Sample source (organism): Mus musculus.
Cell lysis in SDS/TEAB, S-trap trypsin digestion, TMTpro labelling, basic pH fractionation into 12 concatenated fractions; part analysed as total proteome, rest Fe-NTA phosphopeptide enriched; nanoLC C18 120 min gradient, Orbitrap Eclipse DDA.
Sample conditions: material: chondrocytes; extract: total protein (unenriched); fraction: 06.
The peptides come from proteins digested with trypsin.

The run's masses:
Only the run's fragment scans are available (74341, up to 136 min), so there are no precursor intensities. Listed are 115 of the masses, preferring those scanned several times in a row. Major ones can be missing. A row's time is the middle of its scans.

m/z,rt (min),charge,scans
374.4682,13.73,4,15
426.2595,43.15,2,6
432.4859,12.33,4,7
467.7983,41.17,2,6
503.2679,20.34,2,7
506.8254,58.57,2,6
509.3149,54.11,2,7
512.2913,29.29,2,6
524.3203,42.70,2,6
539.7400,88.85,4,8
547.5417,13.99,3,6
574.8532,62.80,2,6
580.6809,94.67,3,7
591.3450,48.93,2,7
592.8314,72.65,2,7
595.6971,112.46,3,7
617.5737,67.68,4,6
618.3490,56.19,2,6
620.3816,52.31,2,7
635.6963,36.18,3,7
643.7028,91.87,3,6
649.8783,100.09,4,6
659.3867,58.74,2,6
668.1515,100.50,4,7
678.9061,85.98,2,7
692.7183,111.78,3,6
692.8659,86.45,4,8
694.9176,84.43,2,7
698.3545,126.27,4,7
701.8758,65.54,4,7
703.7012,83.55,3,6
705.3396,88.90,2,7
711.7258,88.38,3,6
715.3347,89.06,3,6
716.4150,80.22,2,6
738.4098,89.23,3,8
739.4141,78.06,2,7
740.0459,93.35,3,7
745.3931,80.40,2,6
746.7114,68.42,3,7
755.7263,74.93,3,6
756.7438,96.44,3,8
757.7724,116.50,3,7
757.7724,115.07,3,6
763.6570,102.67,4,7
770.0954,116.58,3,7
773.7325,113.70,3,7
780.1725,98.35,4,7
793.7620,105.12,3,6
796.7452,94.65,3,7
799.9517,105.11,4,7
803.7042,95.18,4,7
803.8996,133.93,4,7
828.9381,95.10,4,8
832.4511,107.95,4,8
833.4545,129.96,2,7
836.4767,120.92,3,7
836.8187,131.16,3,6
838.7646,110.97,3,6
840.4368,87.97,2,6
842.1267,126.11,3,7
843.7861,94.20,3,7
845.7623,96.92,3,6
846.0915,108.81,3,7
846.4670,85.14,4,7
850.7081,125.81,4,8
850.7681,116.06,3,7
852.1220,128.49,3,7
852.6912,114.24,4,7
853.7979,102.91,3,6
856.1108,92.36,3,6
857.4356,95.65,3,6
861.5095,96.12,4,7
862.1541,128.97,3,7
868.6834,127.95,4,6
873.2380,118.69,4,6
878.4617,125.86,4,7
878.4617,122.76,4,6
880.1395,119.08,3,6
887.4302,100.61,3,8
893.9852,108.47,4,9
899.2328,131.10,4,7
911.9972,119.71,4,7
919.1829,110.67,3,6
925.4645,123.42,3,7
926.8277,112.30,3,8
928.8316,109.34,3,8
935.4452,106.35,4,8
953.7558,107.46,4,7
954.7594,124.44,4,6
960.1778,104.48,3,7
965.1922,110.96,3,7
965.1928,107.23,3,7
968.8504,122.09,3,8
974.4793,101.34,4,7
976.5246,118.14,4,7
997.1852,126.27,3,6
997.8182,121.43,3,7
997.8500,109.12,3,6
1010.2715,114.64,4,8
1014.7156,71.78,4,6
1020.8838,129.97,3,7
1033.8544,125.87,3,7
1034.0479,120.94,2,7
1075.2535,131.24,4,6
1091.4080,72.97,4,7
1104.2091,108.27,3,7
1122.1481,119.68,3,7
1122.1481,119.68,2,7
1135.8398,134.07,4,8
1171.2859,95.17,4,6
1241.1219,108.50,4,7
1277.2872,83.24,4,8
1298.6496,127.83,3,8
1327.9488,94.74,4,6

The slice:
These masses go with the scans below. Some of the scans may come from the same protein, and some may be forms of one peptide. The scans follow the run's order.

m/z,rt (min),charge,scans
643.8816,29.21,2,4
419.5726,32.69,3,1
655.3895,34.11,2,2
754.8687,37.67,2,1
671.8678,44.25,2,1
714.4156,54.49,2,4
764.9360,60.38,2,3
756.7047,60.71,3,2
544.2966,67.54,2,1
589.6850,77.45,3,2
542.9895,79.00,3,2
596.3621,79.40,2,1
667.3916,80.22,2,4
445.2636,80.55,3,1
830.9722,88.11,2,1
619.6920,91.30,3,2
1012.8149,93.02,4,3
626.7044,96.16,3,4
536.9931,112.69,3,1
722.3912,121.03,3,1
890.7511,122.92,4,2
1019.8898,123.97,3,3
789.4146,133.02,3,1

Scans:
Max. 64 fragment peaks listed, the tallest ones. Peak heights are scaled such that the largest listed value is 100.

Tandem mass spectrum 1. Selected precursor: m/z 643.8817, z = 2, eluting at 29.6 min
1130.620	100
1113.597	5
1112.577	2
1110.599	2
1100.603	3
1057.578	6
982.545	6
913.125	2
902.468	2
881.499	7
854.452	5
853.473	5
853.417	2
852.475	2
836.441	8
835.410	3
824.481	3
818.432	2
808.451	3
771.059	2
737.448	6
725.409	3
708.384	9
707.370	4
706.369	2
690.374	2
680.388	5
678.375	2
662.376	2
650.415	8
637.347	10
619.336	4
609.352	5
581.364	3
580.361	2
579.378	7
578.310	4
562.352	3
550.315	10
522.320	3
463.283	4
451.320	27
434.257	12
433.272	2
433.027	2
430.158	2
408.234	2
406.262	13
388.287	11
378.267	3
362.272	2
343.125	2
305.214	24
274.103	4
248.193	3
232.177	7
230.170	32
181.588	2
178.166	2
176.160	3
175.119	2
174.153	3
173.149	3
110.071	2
Interpretation: [TMTpro]-TGSSAQK[TMTpro]
Match probability: 99%
Assignments:
305.214	whole tag
378.267	a1+
406.262	b1+
451.320	y1+
463.283	b2+
522.320	a3+
550.315	b3+
562.352	y2-NH3+
579.378	y2+
609.352	a4+
619.336	b4-H2O+
637.347	b4+
650.415	y3+
680.388	a5+
690.374	b5-H2O+
708.384	b5+
737.448	y4+
808.451	a6+
818.432	b6-H2O+
824.481	y5+
836.441	b6+
881.499	y6+

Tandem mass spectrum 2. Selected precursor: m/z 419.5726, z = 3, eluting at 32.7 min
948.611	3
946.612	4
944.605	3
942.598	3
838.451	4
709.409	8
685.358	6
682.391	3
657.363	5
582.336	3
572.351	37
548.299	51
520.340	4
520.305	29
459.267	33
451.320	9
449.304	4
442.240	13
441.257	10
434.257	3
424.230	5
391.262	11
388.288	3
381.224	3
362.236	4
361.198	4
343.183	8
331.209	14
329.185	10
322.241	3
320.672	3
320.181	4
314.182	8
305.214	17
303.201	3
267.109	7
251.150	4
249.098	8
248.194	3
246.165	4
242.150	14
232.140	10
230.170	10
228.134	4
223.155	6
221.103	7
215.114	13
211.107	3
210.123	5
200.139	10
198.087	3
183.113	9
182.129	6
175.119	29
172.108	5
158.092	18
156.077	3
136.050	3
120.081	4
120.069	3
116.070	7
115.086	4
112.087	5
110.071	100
Interpretation: [TMTpro]-NEHIQVGR
Match probability: 99%
Assignments:
110.071	Imm-H
112.087	Imm-R-NH3
158.092	y1-NH3+
175.119	y1+
200.139	int QV-CO
215.114	y2-NH3+
223.155	int HI-CO
228.134	int QV
232.140	y2+
242.150	int IQ
249.098	int EH-H2O
251.150	int HI
267.109	int EH
305.214	whole tag
314.182	y3-NH3+
331.209	y3+
343.183	b3++
391.262	a1+
441.257	y4-H2O+
442.240	y4-NH3+
459.267	y4+
520.305	a2+
548.299	b2+
572.351	y5+
657.363	a3+
685.358	b3+
709.409	y6+
838.451	y7+

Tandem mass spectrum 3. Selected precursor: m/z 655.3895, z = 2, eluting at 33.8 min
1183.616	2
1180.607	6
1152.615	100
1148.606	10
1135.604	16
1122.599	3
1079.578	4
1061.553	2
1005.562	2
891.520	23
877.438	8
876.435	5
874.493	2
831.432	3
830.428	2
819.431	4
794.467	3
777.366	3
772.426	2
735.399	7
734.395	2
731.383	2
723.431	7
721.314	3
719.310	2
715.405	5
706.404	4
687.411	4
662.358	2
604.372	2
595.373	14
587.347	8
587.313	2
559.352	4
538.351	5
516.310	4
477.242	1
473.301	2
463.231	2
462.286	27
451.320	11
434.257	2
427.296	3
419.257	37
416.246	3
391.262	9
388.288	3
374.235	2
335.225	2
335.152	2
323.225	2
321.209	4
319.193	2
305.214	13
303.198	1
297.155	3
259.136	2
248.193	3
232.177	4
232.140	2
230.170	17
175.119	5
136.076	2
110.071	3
Interpretation: [TMTpro]-NPAQGSK[TMTpro]
Match probability: 99%
Assignments:
297.155	int PAQ
305.214	whole tag
391.262	a1+
419.257	b1+
451.320	y1+
516.310	b2+
538.351	y2+
559.352	a3+
587.347	b3+
595.373	y3+
687.411	a4+
706.404	y4-NH3+
715.405	b4+
723.431	y4+
772.426	b5+
794.467	y5+
874.493	y6-NH3+
891.520	y6+

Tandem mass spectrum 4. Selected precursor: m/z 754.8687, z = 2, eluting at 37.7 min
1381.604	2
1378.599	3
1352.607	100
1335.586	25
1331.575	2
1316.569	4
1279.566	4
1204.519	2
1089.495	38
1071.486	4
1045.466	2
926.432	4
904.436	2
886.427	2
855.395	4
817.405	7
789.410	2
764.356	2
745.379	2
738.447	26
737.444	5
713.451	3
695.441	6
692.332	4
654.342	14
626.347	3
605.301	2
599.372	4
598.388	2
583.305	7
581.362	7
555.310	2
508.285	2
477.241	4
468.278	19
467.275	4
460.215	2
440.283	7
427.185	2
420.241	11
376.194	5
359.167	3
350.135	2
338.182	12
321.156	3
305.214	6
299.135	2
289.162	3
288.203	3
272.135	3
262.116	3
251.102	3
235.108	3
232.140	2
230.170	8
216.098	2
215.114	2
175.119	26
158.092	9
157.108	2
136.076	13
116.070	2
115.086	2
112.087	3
Interpretation: [TMTpro]-DYAYSQTSGGR
Match probability: 99%
Assignments:
112.087	Imm-R-NH3
136.076	Imm-Y
157.108	y1-H2O+
158.092	y1-NH3+
175.119	y1+
215.114	y2-NH3+
232.140	y2+
272.135	y3-NH3+
289.162	y3+
305.214	whole tag
359.167	y4-NH3+
376.194	y4+
420.241	b1+
460.215	y5-NH3+
477.241	y5+
555.310	a2+
583.305	b2+
605.301	y6+
626.347	a3+
654.342	b3+
692.332	y7+
789.410	a4+
817.405	b4+
855.395	y8+
886.427	b5-H2O+
904.436	b5+
926.432	y9+
1071.486	y10-H2O+
1089.495	y10+

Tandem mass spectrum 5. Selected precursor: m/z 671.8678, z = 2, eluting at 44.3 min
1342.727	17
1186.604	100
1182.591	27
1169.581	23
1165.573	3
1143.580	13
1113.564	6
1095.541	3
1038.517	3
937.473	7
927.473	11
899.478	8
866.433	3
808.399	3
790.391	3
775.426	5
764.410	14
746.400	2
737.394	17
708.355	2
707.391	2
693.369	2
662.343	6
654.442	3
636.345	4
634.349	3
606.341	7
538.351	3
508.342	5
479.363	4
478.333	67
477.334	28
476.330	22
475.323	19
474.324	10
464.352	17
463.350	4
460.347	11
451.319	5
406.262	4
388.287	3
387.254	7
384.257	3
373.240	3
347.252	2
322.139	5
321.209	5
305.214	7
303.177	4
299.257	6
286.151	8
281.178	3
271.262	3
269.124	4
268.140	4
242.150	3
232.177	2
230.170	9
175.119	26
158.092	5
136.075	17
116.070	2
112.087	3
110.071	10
Interpretation: [TMTpro]-TAETGYIQR
Match probability: 99%
Assignments:
112.087	Imm-R-NH3
136.075	Imm-Y
158.092	y1-NH3+
175.119	y1+
286.151	y2-NH3+
303.177	y2+
305.214	whole tag
322.139	int TGY
406.262	b1+
606.341	b3+
636.345	y5+
707.391	b4+
737.394	y6+
746.400	b5-H2O+
764.410	b5+
866.433	y7+
899.478	a6+
927.473	b6+
937.473	y8+
1342.727	parent+

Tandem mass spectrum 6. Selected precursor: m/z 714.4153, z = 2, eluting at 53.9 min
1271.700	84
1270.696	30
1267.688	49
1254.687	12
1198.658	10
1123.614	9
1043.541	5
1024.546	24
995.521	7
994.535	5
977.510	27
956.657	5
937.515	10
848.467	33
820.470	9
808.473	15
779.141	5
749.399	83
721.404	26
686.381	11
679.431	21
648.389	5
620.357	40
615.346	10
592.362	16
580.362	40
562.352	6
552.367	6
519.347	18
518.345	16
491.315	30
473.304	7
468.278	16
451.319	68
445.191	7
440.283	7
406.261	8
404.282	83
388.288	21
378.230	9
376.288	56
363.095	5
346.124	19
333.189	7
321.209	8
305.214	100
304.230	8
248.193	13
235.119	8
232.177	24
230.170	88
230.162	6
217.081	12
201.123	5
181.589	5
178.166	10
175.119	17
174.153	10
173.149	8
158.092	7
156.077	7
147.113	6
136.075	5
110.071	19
Interpretation: [TMTpro]-VSEEVEK[TMTpro]
Match probability: 99%
Assignments:
217.081	int SE
305.214	whole tag
346.124	int SEE
376.288	a1+
404.282	b1+
445.191	int SEEV
451.319	y1+
473.304	b2-H2O+
491.315	b2+
562.352	y2-H2O+
580.362	y2+
592.362	a3+
620.357	b3+
679.431	y3+
721.404	a4+
749.399	b4+
808.473	y4+
820.470	a5+
848.467	b5+
937.515	y5+
977.510	b6+
1024.546	y6+

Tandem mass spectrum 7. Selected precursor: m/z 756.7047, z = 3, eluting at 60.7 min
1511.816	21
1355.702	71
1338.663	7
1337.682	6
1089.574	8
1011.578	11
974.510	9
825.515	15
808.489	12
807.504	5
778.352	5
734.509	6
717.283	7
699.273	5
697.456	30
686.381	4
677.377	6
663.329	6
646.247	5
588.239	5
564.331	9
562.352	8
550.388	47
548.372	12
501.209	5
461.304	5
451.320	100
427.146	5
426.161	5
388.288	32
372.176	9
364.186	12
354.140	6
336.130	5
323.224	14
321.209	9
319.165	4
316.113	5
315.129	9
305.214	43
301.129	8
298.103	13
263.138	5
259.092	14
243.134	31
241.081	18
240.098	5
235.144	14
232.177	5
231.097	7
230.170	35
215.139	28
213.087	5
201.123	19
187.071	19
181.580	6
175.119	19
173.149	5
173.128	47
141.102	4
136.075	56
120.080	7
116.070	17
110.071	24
Interpretation: SLYVAEYHSEPAEDEK[TMTpro]P
Match probability: 80%
Assignments:
110.071	Imm-H
116.070	y1+
136.075	Imm-Y
173.128	a2+
201.123	b2+
298.103	int AED-H2O
305.214	whole tag
316.113	int AED
336.130	int HSE-H2O
354.140	int HSE
364.186	b3+
501.209	int AEYH
548.372	y2+
663.329	b6+
677.377	int DEK[TMTpro]
974.510	y6-H2O+
1089.574	y7+

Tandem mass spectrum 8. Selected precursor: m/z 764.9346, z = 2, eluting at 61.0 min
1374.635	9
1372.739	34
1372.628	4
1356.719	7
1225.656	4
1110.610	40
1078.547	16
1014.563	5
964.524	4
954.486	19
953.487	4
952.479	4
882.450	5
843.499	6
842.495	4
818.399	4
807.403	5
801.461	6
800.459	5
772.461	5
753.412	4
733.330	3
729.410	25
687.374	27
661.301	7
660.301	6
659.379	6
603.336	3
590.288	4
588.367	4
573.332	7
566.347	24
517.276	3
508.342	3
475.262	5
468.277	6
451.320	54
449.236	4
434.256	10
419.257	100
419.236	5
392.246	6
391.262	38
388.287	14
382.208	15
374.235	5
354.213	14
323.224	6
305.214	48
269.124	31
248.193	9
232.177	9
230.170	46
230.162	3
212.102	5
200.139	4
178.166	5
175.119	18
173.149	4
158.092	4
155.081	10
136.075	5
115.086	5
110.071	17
Interpretation: [TMTpro]-NPGNLYDK[TMTpro]
Match probability: 99%
Assignments:
136.075	Imm-Y
155.081	int PG
269.124	int PGN
305.214	whole tag
382.208	int PGNL
391.262	a1+
419.257	b1+
451.320	y1+
566.347	y2+
573.332	b3+
659.379	a4+
660.301	int PGNLYD
687.374	b4+
729.410	y3+
772.461	a5+
800.459	b5+
842.495	y4+
1078.547	b7+
1110.610	y7+

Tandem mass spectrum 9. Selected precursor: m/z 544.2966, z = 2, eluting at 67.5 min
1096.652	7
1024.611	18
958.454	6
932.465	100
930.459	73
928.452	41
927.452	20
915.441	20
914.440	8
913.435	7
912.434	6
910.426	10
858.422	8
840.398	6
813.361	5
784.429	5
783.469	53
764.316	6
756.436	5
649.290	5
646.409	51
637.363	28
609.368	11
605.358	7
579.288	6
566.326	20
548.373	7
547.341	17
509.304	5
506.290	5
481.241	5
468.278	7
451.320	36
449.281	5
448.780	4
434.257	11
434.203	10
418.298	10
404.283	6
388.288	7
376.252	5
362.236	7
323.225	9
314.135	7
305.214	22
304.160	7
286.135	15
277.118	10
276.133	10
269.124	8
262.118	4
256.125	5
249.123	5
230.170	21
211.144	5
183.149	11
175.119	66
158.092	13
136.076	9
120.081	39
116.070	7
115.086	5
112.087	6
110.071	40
Interpretation: [TMTpro]-GFGAFER
Match probability: 99%
Assignments:
112.087	Imm-R-NH3
120.081	Imm-F
158.092	y1-NH3+
175.119	y1+
276.133	int FGA
304.160	y2+
305.214	whole tag
362.236	b1+
434.203	y3-NH3+
509.304	b2+
566.326	b3+
579.288	y5+
609.368	a4+
637.363	b4+
756.436	a5+
784.429	b5+

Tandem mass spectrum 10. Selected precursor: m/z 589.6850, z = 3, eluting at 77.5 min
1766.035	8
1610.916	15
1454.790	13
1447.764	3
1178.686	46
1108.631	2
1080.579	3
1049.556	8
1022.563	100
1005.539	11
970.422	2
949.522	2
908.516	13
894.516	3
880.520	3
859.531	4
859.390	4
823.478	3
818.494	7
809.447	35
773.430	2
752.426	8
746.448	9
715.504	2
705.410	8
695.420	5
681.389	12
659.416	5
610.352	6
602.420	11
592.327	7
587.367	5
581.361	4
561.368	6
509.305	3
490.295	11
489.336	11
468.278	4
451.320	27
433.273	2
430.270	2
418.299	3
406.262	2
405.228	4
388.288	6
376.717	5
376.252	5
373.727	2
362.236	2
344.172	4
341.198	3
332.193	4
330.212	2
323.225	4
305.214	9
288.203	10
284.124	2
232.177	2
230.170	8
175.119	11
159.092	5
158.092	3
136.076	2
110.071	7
Interpretation: [TMTpro]-GFTAAGVLSAHK[TMTpro]
Match probability: 99%
Assignments:
110.071	Imm-H
305.214	whole tag
330.212	y3++
362.236	b1+
373.727	y4++
430.270	y5++
451.320	y1+
509.305	b2+
610.352	b3+
659.416	y3+
681.389	b4+
746.448	y4+
752.426	b5+
809.447	b6+
859.531	y5+
880.520	a7+
908.516	b7+
1108.631	b9+

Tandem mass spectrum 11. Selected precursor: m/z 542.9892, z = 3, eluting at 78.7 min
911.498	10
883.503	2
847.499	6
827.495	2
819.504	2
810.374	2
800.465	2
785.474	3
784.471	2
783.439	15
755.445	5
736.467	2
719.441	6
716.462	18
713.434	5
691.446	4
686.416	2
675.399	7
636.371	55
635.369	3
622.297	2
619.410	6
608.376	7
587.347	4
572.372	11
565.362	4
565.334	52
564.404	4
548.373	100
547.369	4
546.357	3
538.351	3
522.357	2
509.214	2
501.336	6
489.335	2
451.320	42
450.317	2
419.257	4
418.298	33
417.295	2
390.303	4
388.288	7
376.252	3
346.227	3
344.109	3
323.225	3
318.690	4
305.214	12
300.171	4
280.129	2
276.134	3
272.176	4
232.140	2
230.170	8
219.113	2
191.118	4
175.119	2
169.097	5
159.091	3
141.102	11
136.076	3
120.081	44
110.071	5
Interpretation: [TMTpro]-LM[Oxidation]AFQPAPK[TMTpro]
Match probability: 99%
Assignments:
120.081	Imm-F
141.102	int PA-CO
169.097	int PA
191.118	int AF-CO
219.113	int AF
276.134	int FQ
305.214	whole tag
390.303	a1+
418.298	b1+
451.320	y1+
501.336	b2-CH4SO+
548.373	y2+
565.334	b2+
572.372	b3-CH4SO+
608.376	a3+
619.410	y3+
636.371	b3+
716.462	y4+
719.441	b4-CH4SO+
755.445	a4+
783.439	b4+
827.495	y5-NH3+
847.499	b5-CH4SO+
883.503	a5+
911.498	b5+

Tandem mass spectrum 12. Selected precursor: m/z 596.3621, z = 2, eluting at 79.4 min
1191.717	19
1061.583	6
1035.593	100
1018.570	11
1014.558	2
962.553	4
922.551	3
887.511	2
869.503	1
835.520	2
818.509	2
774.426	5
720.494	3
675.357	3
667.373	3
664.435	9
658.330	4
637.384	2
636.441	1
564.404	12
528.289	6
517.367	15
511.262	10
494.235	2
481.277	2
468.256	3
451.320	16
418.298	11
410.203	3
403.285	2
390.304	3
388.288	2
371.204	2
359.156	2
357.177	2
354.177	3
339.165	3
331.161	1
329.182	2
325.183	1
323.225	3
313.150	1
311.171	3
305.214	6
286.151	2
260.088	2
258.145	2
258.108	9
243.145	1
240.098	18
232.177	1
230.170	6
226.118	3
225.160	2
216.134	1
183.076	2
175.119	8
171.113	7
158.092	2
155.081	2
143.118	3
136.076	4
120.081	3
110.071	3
Interpretation: [TMTpro]-LVFPGAQR
Match probability: 98%
Assignments:
120.081	Imm-F
158.092	y1-NH3+
175.119	y1+
226.118	int PGA
286.151	y2-NH3+
305.214	whole tag
354.177	int PGAQ
390.304	a1+
418.298	b1+
511.262	y5-NH3+
517.367	b2+
528.289	y5+
636.441	a3+
658.330	y6-NH3+
664.435	b3+
675.357	y6+
774.426	y7+
818.509	b5+
1191.717	parent+

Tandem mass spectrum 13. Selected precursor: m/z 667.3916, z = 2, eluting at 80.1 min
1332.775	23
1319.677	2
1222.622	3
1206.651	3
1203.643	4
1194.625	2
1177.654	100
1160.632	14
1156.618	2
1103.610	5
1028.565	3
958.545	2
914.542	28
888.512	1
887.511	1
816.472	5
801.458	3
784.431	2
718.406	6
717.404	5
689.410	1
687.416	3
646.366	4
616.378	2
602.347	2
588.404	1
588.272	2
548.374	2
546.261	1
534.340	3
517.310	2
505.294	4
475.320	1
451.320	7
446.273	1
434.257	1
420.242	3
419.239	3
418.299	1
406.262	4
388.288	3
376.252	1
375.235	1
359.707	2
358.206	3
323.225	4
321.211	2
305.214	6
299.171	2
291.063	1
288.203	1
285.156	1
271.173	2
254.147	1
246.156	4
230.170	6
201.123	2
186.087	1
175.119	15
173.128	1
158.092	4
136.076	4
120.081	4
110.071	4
Interpretation: [TMTpro]-DINAVAASLR
Match probability: 99%
Assignments:
158.092	y1-NH3+
175.119	y1+
271.173	y2-NH3+
285.156	int NAV
288.203	y2+
299.171	int INA
305.214	whole tag
358.206	y3-NH3+
375.235	y3+
420.242	b1+
446.273	y4+
517.310	y5+
616.378	y6+
687.416	y7+
718.406	b4+
784.431	y8-NH3+
801.458	y8+
888.512	b6+
914.542	y9+
1028.565	b8-H2O+

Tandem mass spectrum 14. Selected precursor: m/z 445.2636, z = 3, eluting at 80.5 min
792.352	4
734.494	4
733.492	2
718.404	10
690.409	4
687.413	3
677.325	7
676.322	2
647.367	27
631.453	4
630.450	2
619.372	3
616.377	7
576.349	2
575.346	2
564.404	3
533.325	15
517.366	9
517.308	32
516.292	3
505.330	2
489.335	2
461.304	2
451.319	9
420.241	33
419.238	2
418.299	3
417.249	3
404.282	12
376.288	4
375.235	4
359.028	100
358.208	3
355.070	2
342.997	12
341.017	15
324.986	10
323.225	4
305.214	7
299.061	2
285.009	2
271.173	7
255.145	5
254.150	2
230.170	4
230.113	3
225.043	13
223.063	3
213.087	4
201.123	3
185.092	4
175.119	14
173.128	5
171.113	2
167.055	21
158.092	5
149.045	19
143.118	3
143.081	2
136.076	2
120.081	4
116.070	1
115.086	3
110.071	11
Same neutral mass as scan 13, in a different charge state and at about the same time. The peaks in common include that scan's b1+, b4+, y1+, y3+, y5+, y6+ and y7+.
Interpretation: [TMTpro]-DINAVAASLR
Match probability: 99%
Assignments:
158.092	y1-NH3+
175.119	y1+
230.113	int AAS
271.173	y2-NH3+
305.214	whole tag
358.208	y3-NH3+
375.235	y3+
420.241	b1+
505.330	a2+
517.308	y5+
533.325	b2+
616.377	y6+
619.372	a3+
647.367	b3+
687.413	y7+
690.409	a4+
718.404	b4+

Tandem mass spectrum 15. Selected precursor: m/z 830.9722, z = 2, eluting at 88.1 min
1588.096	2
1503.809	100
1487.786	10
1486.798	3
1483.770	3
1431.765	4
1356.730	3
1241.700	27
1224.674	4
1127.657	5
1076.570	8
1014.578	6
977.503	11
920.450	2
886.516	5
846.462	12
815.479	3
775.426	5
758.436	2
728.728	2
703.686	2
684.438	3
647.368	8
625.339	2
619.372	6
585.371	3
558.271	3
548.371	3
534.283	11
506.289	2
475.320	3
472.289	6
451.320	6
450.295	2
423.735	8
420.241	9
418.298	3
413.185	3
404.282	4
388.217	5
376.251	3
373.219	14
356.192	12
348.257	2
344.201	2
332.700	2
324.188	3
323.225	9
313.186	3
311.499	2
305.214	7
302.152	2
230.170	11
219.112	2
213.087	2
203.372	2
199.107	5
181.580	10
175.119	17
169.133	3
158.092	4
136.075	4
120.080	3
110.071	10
Interpretation: [TMTpro]-DNIQAMVIVPTR
Match probability: 99%
Assignments:
158.092	y1-NH3+
175.119	y1+
199.107	int PT
302.152	int AMV
305.214	whole tag
313.186	int IQA
344.201	int MVI
356.192	y3-NH3+
373.219	y3+
420.241	b1+
472.289	y4+
506.289	a2+
534.283	b2+
585.371	y5+
619.372	a3+
647.368	b3+
684.438	y6+
775.426	b4+
815.479	y7+
846.462	b5+
886.516	y8+
977.503	b6+
1014.578	y9+
1076.570	b7+
1127.657	y10+
1224.674	y11-NH3+
1241.700	y11+

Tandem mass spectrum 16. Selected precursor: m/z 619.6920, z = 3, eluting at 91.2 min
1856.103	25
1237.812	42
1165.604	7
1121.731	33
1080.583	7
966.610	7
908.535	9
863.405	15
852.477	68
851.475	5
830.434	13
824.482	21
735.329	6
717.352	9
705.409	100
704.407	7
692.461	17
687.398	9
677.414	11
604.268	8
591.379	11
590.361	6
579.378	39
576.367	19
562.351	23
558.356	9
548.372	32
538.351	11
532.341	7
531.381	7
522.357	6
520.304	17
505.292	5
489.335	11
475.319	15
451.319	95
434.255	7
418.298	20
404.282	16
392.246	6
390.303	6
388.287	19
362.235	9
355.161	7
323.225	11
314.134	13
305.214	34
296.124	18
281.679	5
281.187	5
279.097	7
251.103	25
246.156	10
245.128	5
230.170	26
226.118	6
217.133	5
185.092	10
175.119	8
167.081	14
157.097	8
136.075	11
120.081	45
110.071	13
Interpretation: [TMTpro]-GLTEFPSELQK[TMTpro]
Match probability: 99%
Assignments:
120.081	Imm-F
157.097	int PS-CO
167.081	int PS-H2O
185.092	int PS
217.133	int FP-CO
245.128	int FP
281.679	y2-NH3++
296.124	int PSE-H2O
305.214	whole tag
314.134	int PSE
362.235	b1+
451.319	y1+
475.319	b2+
548.372	a3+
558.356	b3-H2O+
562.351	y2-NH3+
576.367	b3+
579.378	y2+
677.414	a4+
687.398	b4-H2O+
692.461	y3+
705.409	b4+
824.482	a5+
852.477	b5+
908.535	y5+
1165.604	b8+

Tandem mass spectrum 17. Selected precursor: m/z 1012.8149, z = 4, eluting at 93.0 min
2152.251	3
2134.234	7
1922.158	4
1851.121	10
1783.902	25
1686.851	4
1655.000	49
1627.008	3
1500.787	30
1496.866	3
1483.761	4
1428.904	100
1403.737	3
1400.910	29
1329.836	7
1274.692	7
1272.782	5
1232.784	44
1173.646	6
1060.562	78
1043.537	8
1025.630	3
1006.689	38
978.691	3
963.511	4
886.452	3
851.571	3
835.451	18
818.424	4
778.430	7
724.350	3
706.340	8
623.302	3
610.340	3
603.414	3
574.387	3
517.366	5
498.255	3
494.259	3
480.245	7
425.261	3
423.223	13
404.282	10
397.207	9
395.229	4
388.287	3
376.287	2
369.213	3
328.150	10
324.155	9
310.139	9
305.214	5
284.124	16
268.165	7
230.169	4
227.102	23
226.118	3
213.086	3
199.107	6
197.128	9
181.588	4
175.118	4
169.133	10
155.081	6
Interpretation: [TMTpro]-VLGK[TMTpro]PEPVPEPVAETLPGEPETLPQGPANAHLR
Match probability: 99%
Assignments:
155.081	int PG
169.133	int PV-CO
175.118	y1+
197.128	int PV
199.107	int PE-CO
226.118	int PQ
227.102	int PE
268.165	int PVA
284.124	int PGE
305.214	whole tag
310.139	int PET-H2O
324.155	int PEP
328.150	int PET
369.213	int TLPG
376.287	a1+
397.207	int EPVA
404.282	b1+
423.223	int PEPV
425.261	y3+
494.259	int PEPVA
498.255	int PVAET
517.366	b2+
574.387	b3+
603.414	int LGK[TMTpro]
610.340	y5+
623.302	int PEPVAE
778.430	y7+
818.424	y8-NH3+
835.451	y8+
963.511	y9+
978.691	a4+
1006.689	b4+
1043.537	y10-NH3+
1060.562	y10+
1173.646	y11+
1232.784	b6+
1274.692	y12+
1329.836	b7+
1400.910	a8+
1403.737	y13+
1428.904	b8+
1483.761	y14-NH3+
1500.787	y14+
1627.008	a10+
1655.000	b10+
1686.851	y16+
1783.902	y17+
1851.121	b12+
1922.158	b13+
2134.234	b15-H2O+
2152.251	b15+

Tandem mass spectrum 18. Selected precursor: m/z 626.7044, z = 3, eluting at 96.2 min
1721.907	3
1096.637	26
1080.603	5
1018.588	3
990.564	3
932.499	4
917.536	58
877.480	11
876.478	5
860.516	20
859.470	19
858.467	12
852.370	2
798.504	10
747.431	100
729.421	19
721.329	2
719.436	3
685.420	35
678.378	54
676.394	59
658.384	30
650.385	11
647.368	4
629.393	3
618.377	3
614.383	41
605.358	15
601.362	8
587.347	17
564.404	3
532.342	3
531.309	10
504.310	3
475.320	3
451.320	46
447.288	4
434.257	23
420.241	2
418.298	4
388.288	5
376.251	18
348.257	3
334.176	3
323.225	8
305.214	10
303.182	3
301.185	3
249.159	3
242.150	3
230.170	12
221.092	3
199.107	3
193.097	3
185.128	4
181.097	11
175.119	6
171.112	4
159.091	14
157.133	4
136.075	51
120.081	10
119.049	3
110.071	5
Interpretation: [TMTpro]-AAGTAALGYLAYK[TMTpro]
Match probability: 99%
Assignments:
136.075	Imm-Y
157.133	int AL-CO
171.112	int LG
185.128	int AL
193.097	int GY-CO
221.092	int GY
242.150	int ALG
305.214	whole tag
334.176	int LGY
348.257	a1+
376.251	b1+
447.288	b2+
451.320	y1+
504.310	b3+
587.347	b4-H2O+
605.358	b4+
614.383	y2+
658.384	b5-H2O+
676.394	b5+
685.420	y3+
719.436	a6+
729.421	b6-H2O+
747.431	b6+
798.504	y4+
860.516	b7+
917.536	b8+
1018.588	y6+
1080.603	b9+

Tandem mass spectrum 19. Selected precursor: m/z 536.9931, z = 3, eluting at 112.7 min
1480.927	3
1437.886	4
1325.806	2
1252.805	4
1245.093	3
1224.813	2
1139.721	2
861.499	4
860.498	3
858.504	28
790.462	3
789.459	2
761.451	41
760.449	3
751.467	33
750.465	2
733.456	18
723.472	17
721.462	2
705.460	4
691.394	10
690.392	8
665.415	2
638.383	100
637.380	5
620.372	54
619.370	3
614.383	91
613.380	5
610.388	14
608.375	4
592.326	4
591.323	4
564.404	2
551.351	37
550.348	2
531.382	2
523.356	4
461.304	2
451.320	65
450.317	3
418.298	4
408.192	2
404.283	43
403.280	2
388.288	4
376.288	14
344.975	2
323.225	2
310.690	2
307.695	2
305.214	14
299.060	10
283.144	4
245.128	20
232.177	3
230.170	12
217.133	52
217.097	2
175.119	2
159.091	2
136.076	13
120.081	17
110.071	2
Interpretation: [TMTpro]-VFSIPFYK[TMTpro]
Match probability: 99%
Assignments:
120.081	Imm-F
136.076	Imm-Y
217.133	int PF-CO
245.128	int PF
305.214	whole tag
307.695	y2++
376.288	a1+
404.283	b1+
408.192	int PFY
451.320	y1+
523.356	a2+
551.351	b2+
610.388	a3+
614.383	y2+
620.372	b3-H2O+
638.383	b3+
723.472	a4+
733.456	b4-H2O+
751.467	b4+
761.451	y3+
858.504	y4+

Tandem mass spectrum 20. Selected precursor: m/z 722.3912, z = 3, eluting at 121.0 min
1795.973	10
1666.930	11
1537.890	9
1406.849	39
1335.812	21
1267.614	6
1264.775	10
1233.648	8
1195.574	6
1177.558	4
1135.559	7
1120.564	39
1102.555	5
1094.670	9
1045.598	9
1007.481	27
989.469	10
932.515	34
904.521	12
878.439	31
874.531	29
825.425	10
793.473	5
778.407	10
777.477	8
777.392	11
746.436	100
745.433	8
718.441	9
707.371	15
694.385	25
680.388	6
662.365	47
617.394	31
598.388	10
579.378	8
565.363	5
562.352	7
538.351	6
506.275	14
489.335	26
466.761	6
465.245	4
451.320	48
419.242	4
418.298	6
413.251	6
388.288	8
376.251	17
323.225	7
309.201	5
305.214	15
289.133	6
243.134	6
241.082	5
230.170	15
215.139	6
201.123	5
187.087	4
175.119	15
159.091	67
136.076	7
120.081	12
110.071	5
Interpretation: [TMTpro]-ALQEWILETDGVSLMR
Match probability: 99%
Assignments:
159.091	Imm-W
175.119	y1+
201.123	int SL
215.139	int LE-CO
243.134	int LE
289.133	y2-NH3+
305.214	whole tag
376.251	b1+
413.251	int WIL
419.242	y3+
489.335	b2+
506.275	y4+
617.394	b3+
662.365	y6+
718.441	a4+
746.436	b4+
777.392	y7+
878.439	y8+
904.521	a5+
932.515	b5+
989.469	y9-H2O+
1007.481	y9+
1045.598	b6+
1102.555	y10-H2O+
1120.564	y10+
1233.648	y11+
Likely co-fragmented peptide: [TMTpro]-GFGGAMTDATALNILALSPPTQK[TMTpro], charge 4, m/z 721.40; its peaks: y1+ 451.320, y2+ 579.378, b5+ 694.385, y4+ 777.477, b6+ 825.425, y5+ 874.531

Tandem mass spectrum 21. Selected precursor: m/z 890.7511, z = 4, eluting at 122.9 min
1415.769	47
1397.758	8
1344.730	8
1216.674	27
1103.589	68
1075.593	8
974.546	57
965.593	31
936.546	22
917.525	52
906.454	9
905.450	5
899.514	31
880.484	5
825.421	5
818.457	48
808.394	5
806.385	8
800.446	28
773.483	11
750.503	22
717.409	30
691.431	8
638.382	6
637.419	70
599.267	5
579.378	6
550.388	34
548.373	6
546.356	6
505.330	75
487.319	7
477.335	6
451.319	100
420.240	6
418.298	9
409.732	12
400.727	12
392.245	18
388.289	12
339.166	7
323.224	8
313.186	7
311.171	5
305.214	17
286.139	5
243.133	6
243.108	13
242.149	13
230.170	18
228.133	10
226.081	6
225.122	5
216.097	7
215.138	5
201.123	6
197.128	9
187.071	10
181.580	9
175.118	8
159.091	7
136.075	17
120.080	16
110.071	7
Interpretation: [TMTpro]-SIPDTVGELQAIELNLNQNQISQLSVK[TMTpro]
Match probability: 99%
Assignments:
187.071	int GE
201.123	int TV
215.138	int EL-CO
216.097	int SQ
225.122	int EL-H2O
228.133	int LN
242.149	int LQ
243.108	int NQ
243.133	int EL
286.139	int VGE
305.214	whole tag
313.186	int LQA
392.245	b1+
451.319	y1+
477.335	a2+
487.319	b2-H2O+
505.330	b2+
550.388	y2+
599.267	int PDTVGE
637.419	y3+
717.409	b4+
750.503	y4+
800.446	b5-H2O+
818.457	b5+
899.514	b6-H2O+
917.525	b6+
965.593	y6+
974.546	b7+
1075.593	a8+
1103.589	b8+
1216.674	b9+
1344.730	b10+
1397.758	b11-H2O+
1415.769	b11+

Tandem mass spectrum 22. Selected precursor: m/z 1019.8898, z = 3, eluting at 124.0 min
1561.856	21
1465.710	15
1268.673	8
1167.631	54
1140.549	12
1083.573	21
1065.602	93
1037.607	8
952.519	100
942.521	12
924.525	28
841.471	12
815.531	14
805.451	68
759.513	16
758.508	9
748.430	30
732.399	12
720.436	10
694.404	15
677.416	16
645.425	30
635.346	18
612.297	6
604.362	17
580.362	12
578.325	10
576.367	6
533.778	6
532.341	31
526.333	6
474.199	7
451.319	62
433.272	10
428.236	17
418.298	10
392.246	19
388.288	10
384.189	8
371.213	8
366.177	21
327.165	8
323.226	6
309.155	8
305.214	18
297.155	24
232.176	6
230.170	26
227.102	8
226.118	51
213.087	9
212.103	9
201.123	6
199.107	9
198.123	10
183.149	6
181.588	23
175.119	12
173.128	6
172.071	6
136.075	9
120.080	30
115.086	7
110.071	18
Interpretation: [TMTpro]-SWGLGFLPQASIDLTPQTFNEK[TMTpro]
Match probability: 99%
Assignments:
120.080	Imm-F
173.128	int SI-CO
198.123	int PQ-CO
199.107	int TP
201.123	int SI
226.118	int PQ
297.155	int PQA
305.214	whole tag
309.155	int TPQ-H2O
327.165	int TPQ
384.189	int PQAS
392.246	b1+
451.319	y1+
578.325	b2+
580.362	y2+
612.297	int PQASID
635.346	b3+
694.404	y3+
720.436	a4+
748.430	b4+
805.451	b5+
841.471	y4+
924.525	a6+
942.521	y5+
952.519	b6+
1037.607	a7+
1065.602	b7+
1167.631	y7+
1268.673	y8+
1561.856	b12+

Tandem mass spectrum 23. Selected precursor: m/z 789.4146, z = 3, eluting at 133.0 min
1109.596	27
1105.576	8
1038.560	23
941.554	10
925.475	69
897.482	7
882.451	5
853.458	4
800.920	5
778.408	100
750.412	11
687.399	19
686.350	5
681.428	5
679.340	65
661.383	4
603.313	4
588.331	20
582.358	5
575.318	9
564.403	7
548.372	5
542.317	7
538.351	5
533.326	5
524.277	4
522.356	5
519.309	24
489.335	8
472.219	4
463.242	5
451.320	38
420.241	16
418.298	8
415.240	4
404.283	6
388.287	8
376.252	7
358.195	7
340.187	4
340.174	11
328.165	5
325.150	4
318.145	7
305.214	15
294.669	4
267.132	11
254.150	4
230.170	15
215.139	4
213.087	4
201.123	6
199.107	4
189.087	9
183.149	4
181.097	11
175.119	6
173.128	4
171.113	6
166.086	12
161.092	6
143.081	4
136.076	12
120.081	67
Interpretation: [TMTpro]-DVC[Carbamidomethyl]VFLAPTFSGLTSISTF
Match probability: 99%
Assignments:
120.081	Imm-F
161.092	int TS-CO
166.086	y1+
171.113	int GL
173.128	int SI-CO
181.097	int PT-H2O
189.087	int TS
199.107	int PT
201.123	int SI
215.139	int LT
267.132	y2+
305.214	whole tag
420.241	b1+
519.309	b2+
603.313	int PTFSGL
679.340	b3+
750.412	a4+
778.408	b4+
897.482	a5+
925.475	b5+
1038.560	b6+
1109.596	b7+

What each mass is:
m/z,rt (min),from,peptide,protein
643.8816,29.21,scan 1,[TMTpro]-TGSSAQK[TMTpro],Polr2a
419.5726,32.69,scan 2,[TMTpro]-NEHIQVGR,Dnajc10
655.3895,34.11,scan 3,[TMTpro]-NPAQGSK[TMTpro],Pycr2
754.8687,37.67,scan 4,[TMTpro]-DYAYSQTSGGR,Itga2
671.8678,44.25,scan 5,[TMTpro]-TAETGYIQR,Polr2a
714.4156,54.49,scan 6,[TMTpro]-VSEEVEK[TMTpro],Aatf (or a close relative)
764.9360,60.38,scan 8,[TMTpro]-NPGNLYDK[TMTpro],Stt3b
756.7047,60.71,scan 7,SLYVAEYHSEPAEDEK[TMTpro]P (uncertain),"Ddx6, if the peptide is right"
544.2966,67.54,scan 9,[TMTpro]-GFGAFER,Aatf
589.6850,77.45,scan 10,[TMTpro]-GFTAAGVLSAHK[TMTpro],Pycr2
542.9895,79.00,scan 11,[TMTpro]-LM[Oxidation]AFQPAPK[TMTpro],Pycr2
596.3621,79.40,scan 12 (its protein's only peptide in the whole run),[TMTpro]-LVFPGAQR,Imp4 (rests on one peptide)
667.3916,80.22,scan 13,[TMTpro]-DINAVAASLR,Bzw1
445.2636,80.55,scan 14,[TMTpro]-DINAVAASLR,Bzw1
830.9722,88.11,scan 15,[TMTpro]-DNIQAMVIVPTR,Ddx6
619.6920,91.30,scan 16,[TMTpro]-GLTEFPSELQK[TMTpro],Lrrc57
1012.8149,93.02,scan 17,[TMTpro]-VLGK[TMTpro]PEPVPEPVAETLPGEPETLPQGPANAHLR,Aatf
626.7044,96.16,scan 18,[TMTpro]-AAGTAALGYLAYK[TMTpro],Cisd1
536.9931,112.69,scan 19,[TMTpro]-VFSIPFYK[TMTpro],Itga2
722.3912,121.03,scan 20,[TMTpro]-ALQEWILETDGVSLMR,Polr2a
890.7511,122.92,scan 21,[TMTpro]-SIPDTVGELQAIELNLNQNQISQLSVK[TMTpro],Lrrc57
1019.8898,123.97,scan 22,[TMTpro]-SWGLGFLPQASIDLTPQTFNEK[TMTpro],Dnajc10
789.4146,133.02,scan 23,[TMTpro]-DVC[Carbamidomethyl]VFLAPTFSGLTSISTF,Stt3b

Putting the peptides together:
- Scans 1, 5 and 20: 3 peptides of DNA-directed RNA polymerase II subunit RPB1 (Polr2a, P08775). These scans cover residues 752-758, 854-862 and 1330-1345 of its 1970 residues.
- Scans 2 and 22: 2 peptides of DnaJ homolog subfamily C member 10 (Dnajc10, Q9DC23). These scans cover residues 393-400 and 662-683 of its 793 residues.
- Scans 3, 10 and 11: 3 peptides of Pyrroline-5-carboxylate reductase 2 (Pycr2, Q922Q4). These scans cover residues 18-29, 108-116 and 312-318 of its 320 residues.
- Scans 4 and 19: 2 peptides of Integrin alpha-2 (Itga2, Q62469). These scans cover residues 258-268 and 777-784 of its 1178 residues.
- Scans 6, 9 and 17: 3 peptides of Protein AATF (Aatf, Q9JKX4). These scans cover residues 184-190, 350-356 and 385-417 of its 526 residues. 1 of the peptides could also come from a close relative.
- Scans 8 and 23: 2 peptides of Dolichyl-diphosphooligosaccharide--protein glycosyltransferase subunit STT3B (Stt3b, Q3TDQ1). These scans cover residues 165-183 and 503-510 of its 823 residues.
- Scans 16 and 21: 2 peptides of Leucine-rich repeat-containing protein 57 (Lrrc57, Q9D1G5). These scans cover residues 25-35 and 145-171 of its 239 residues.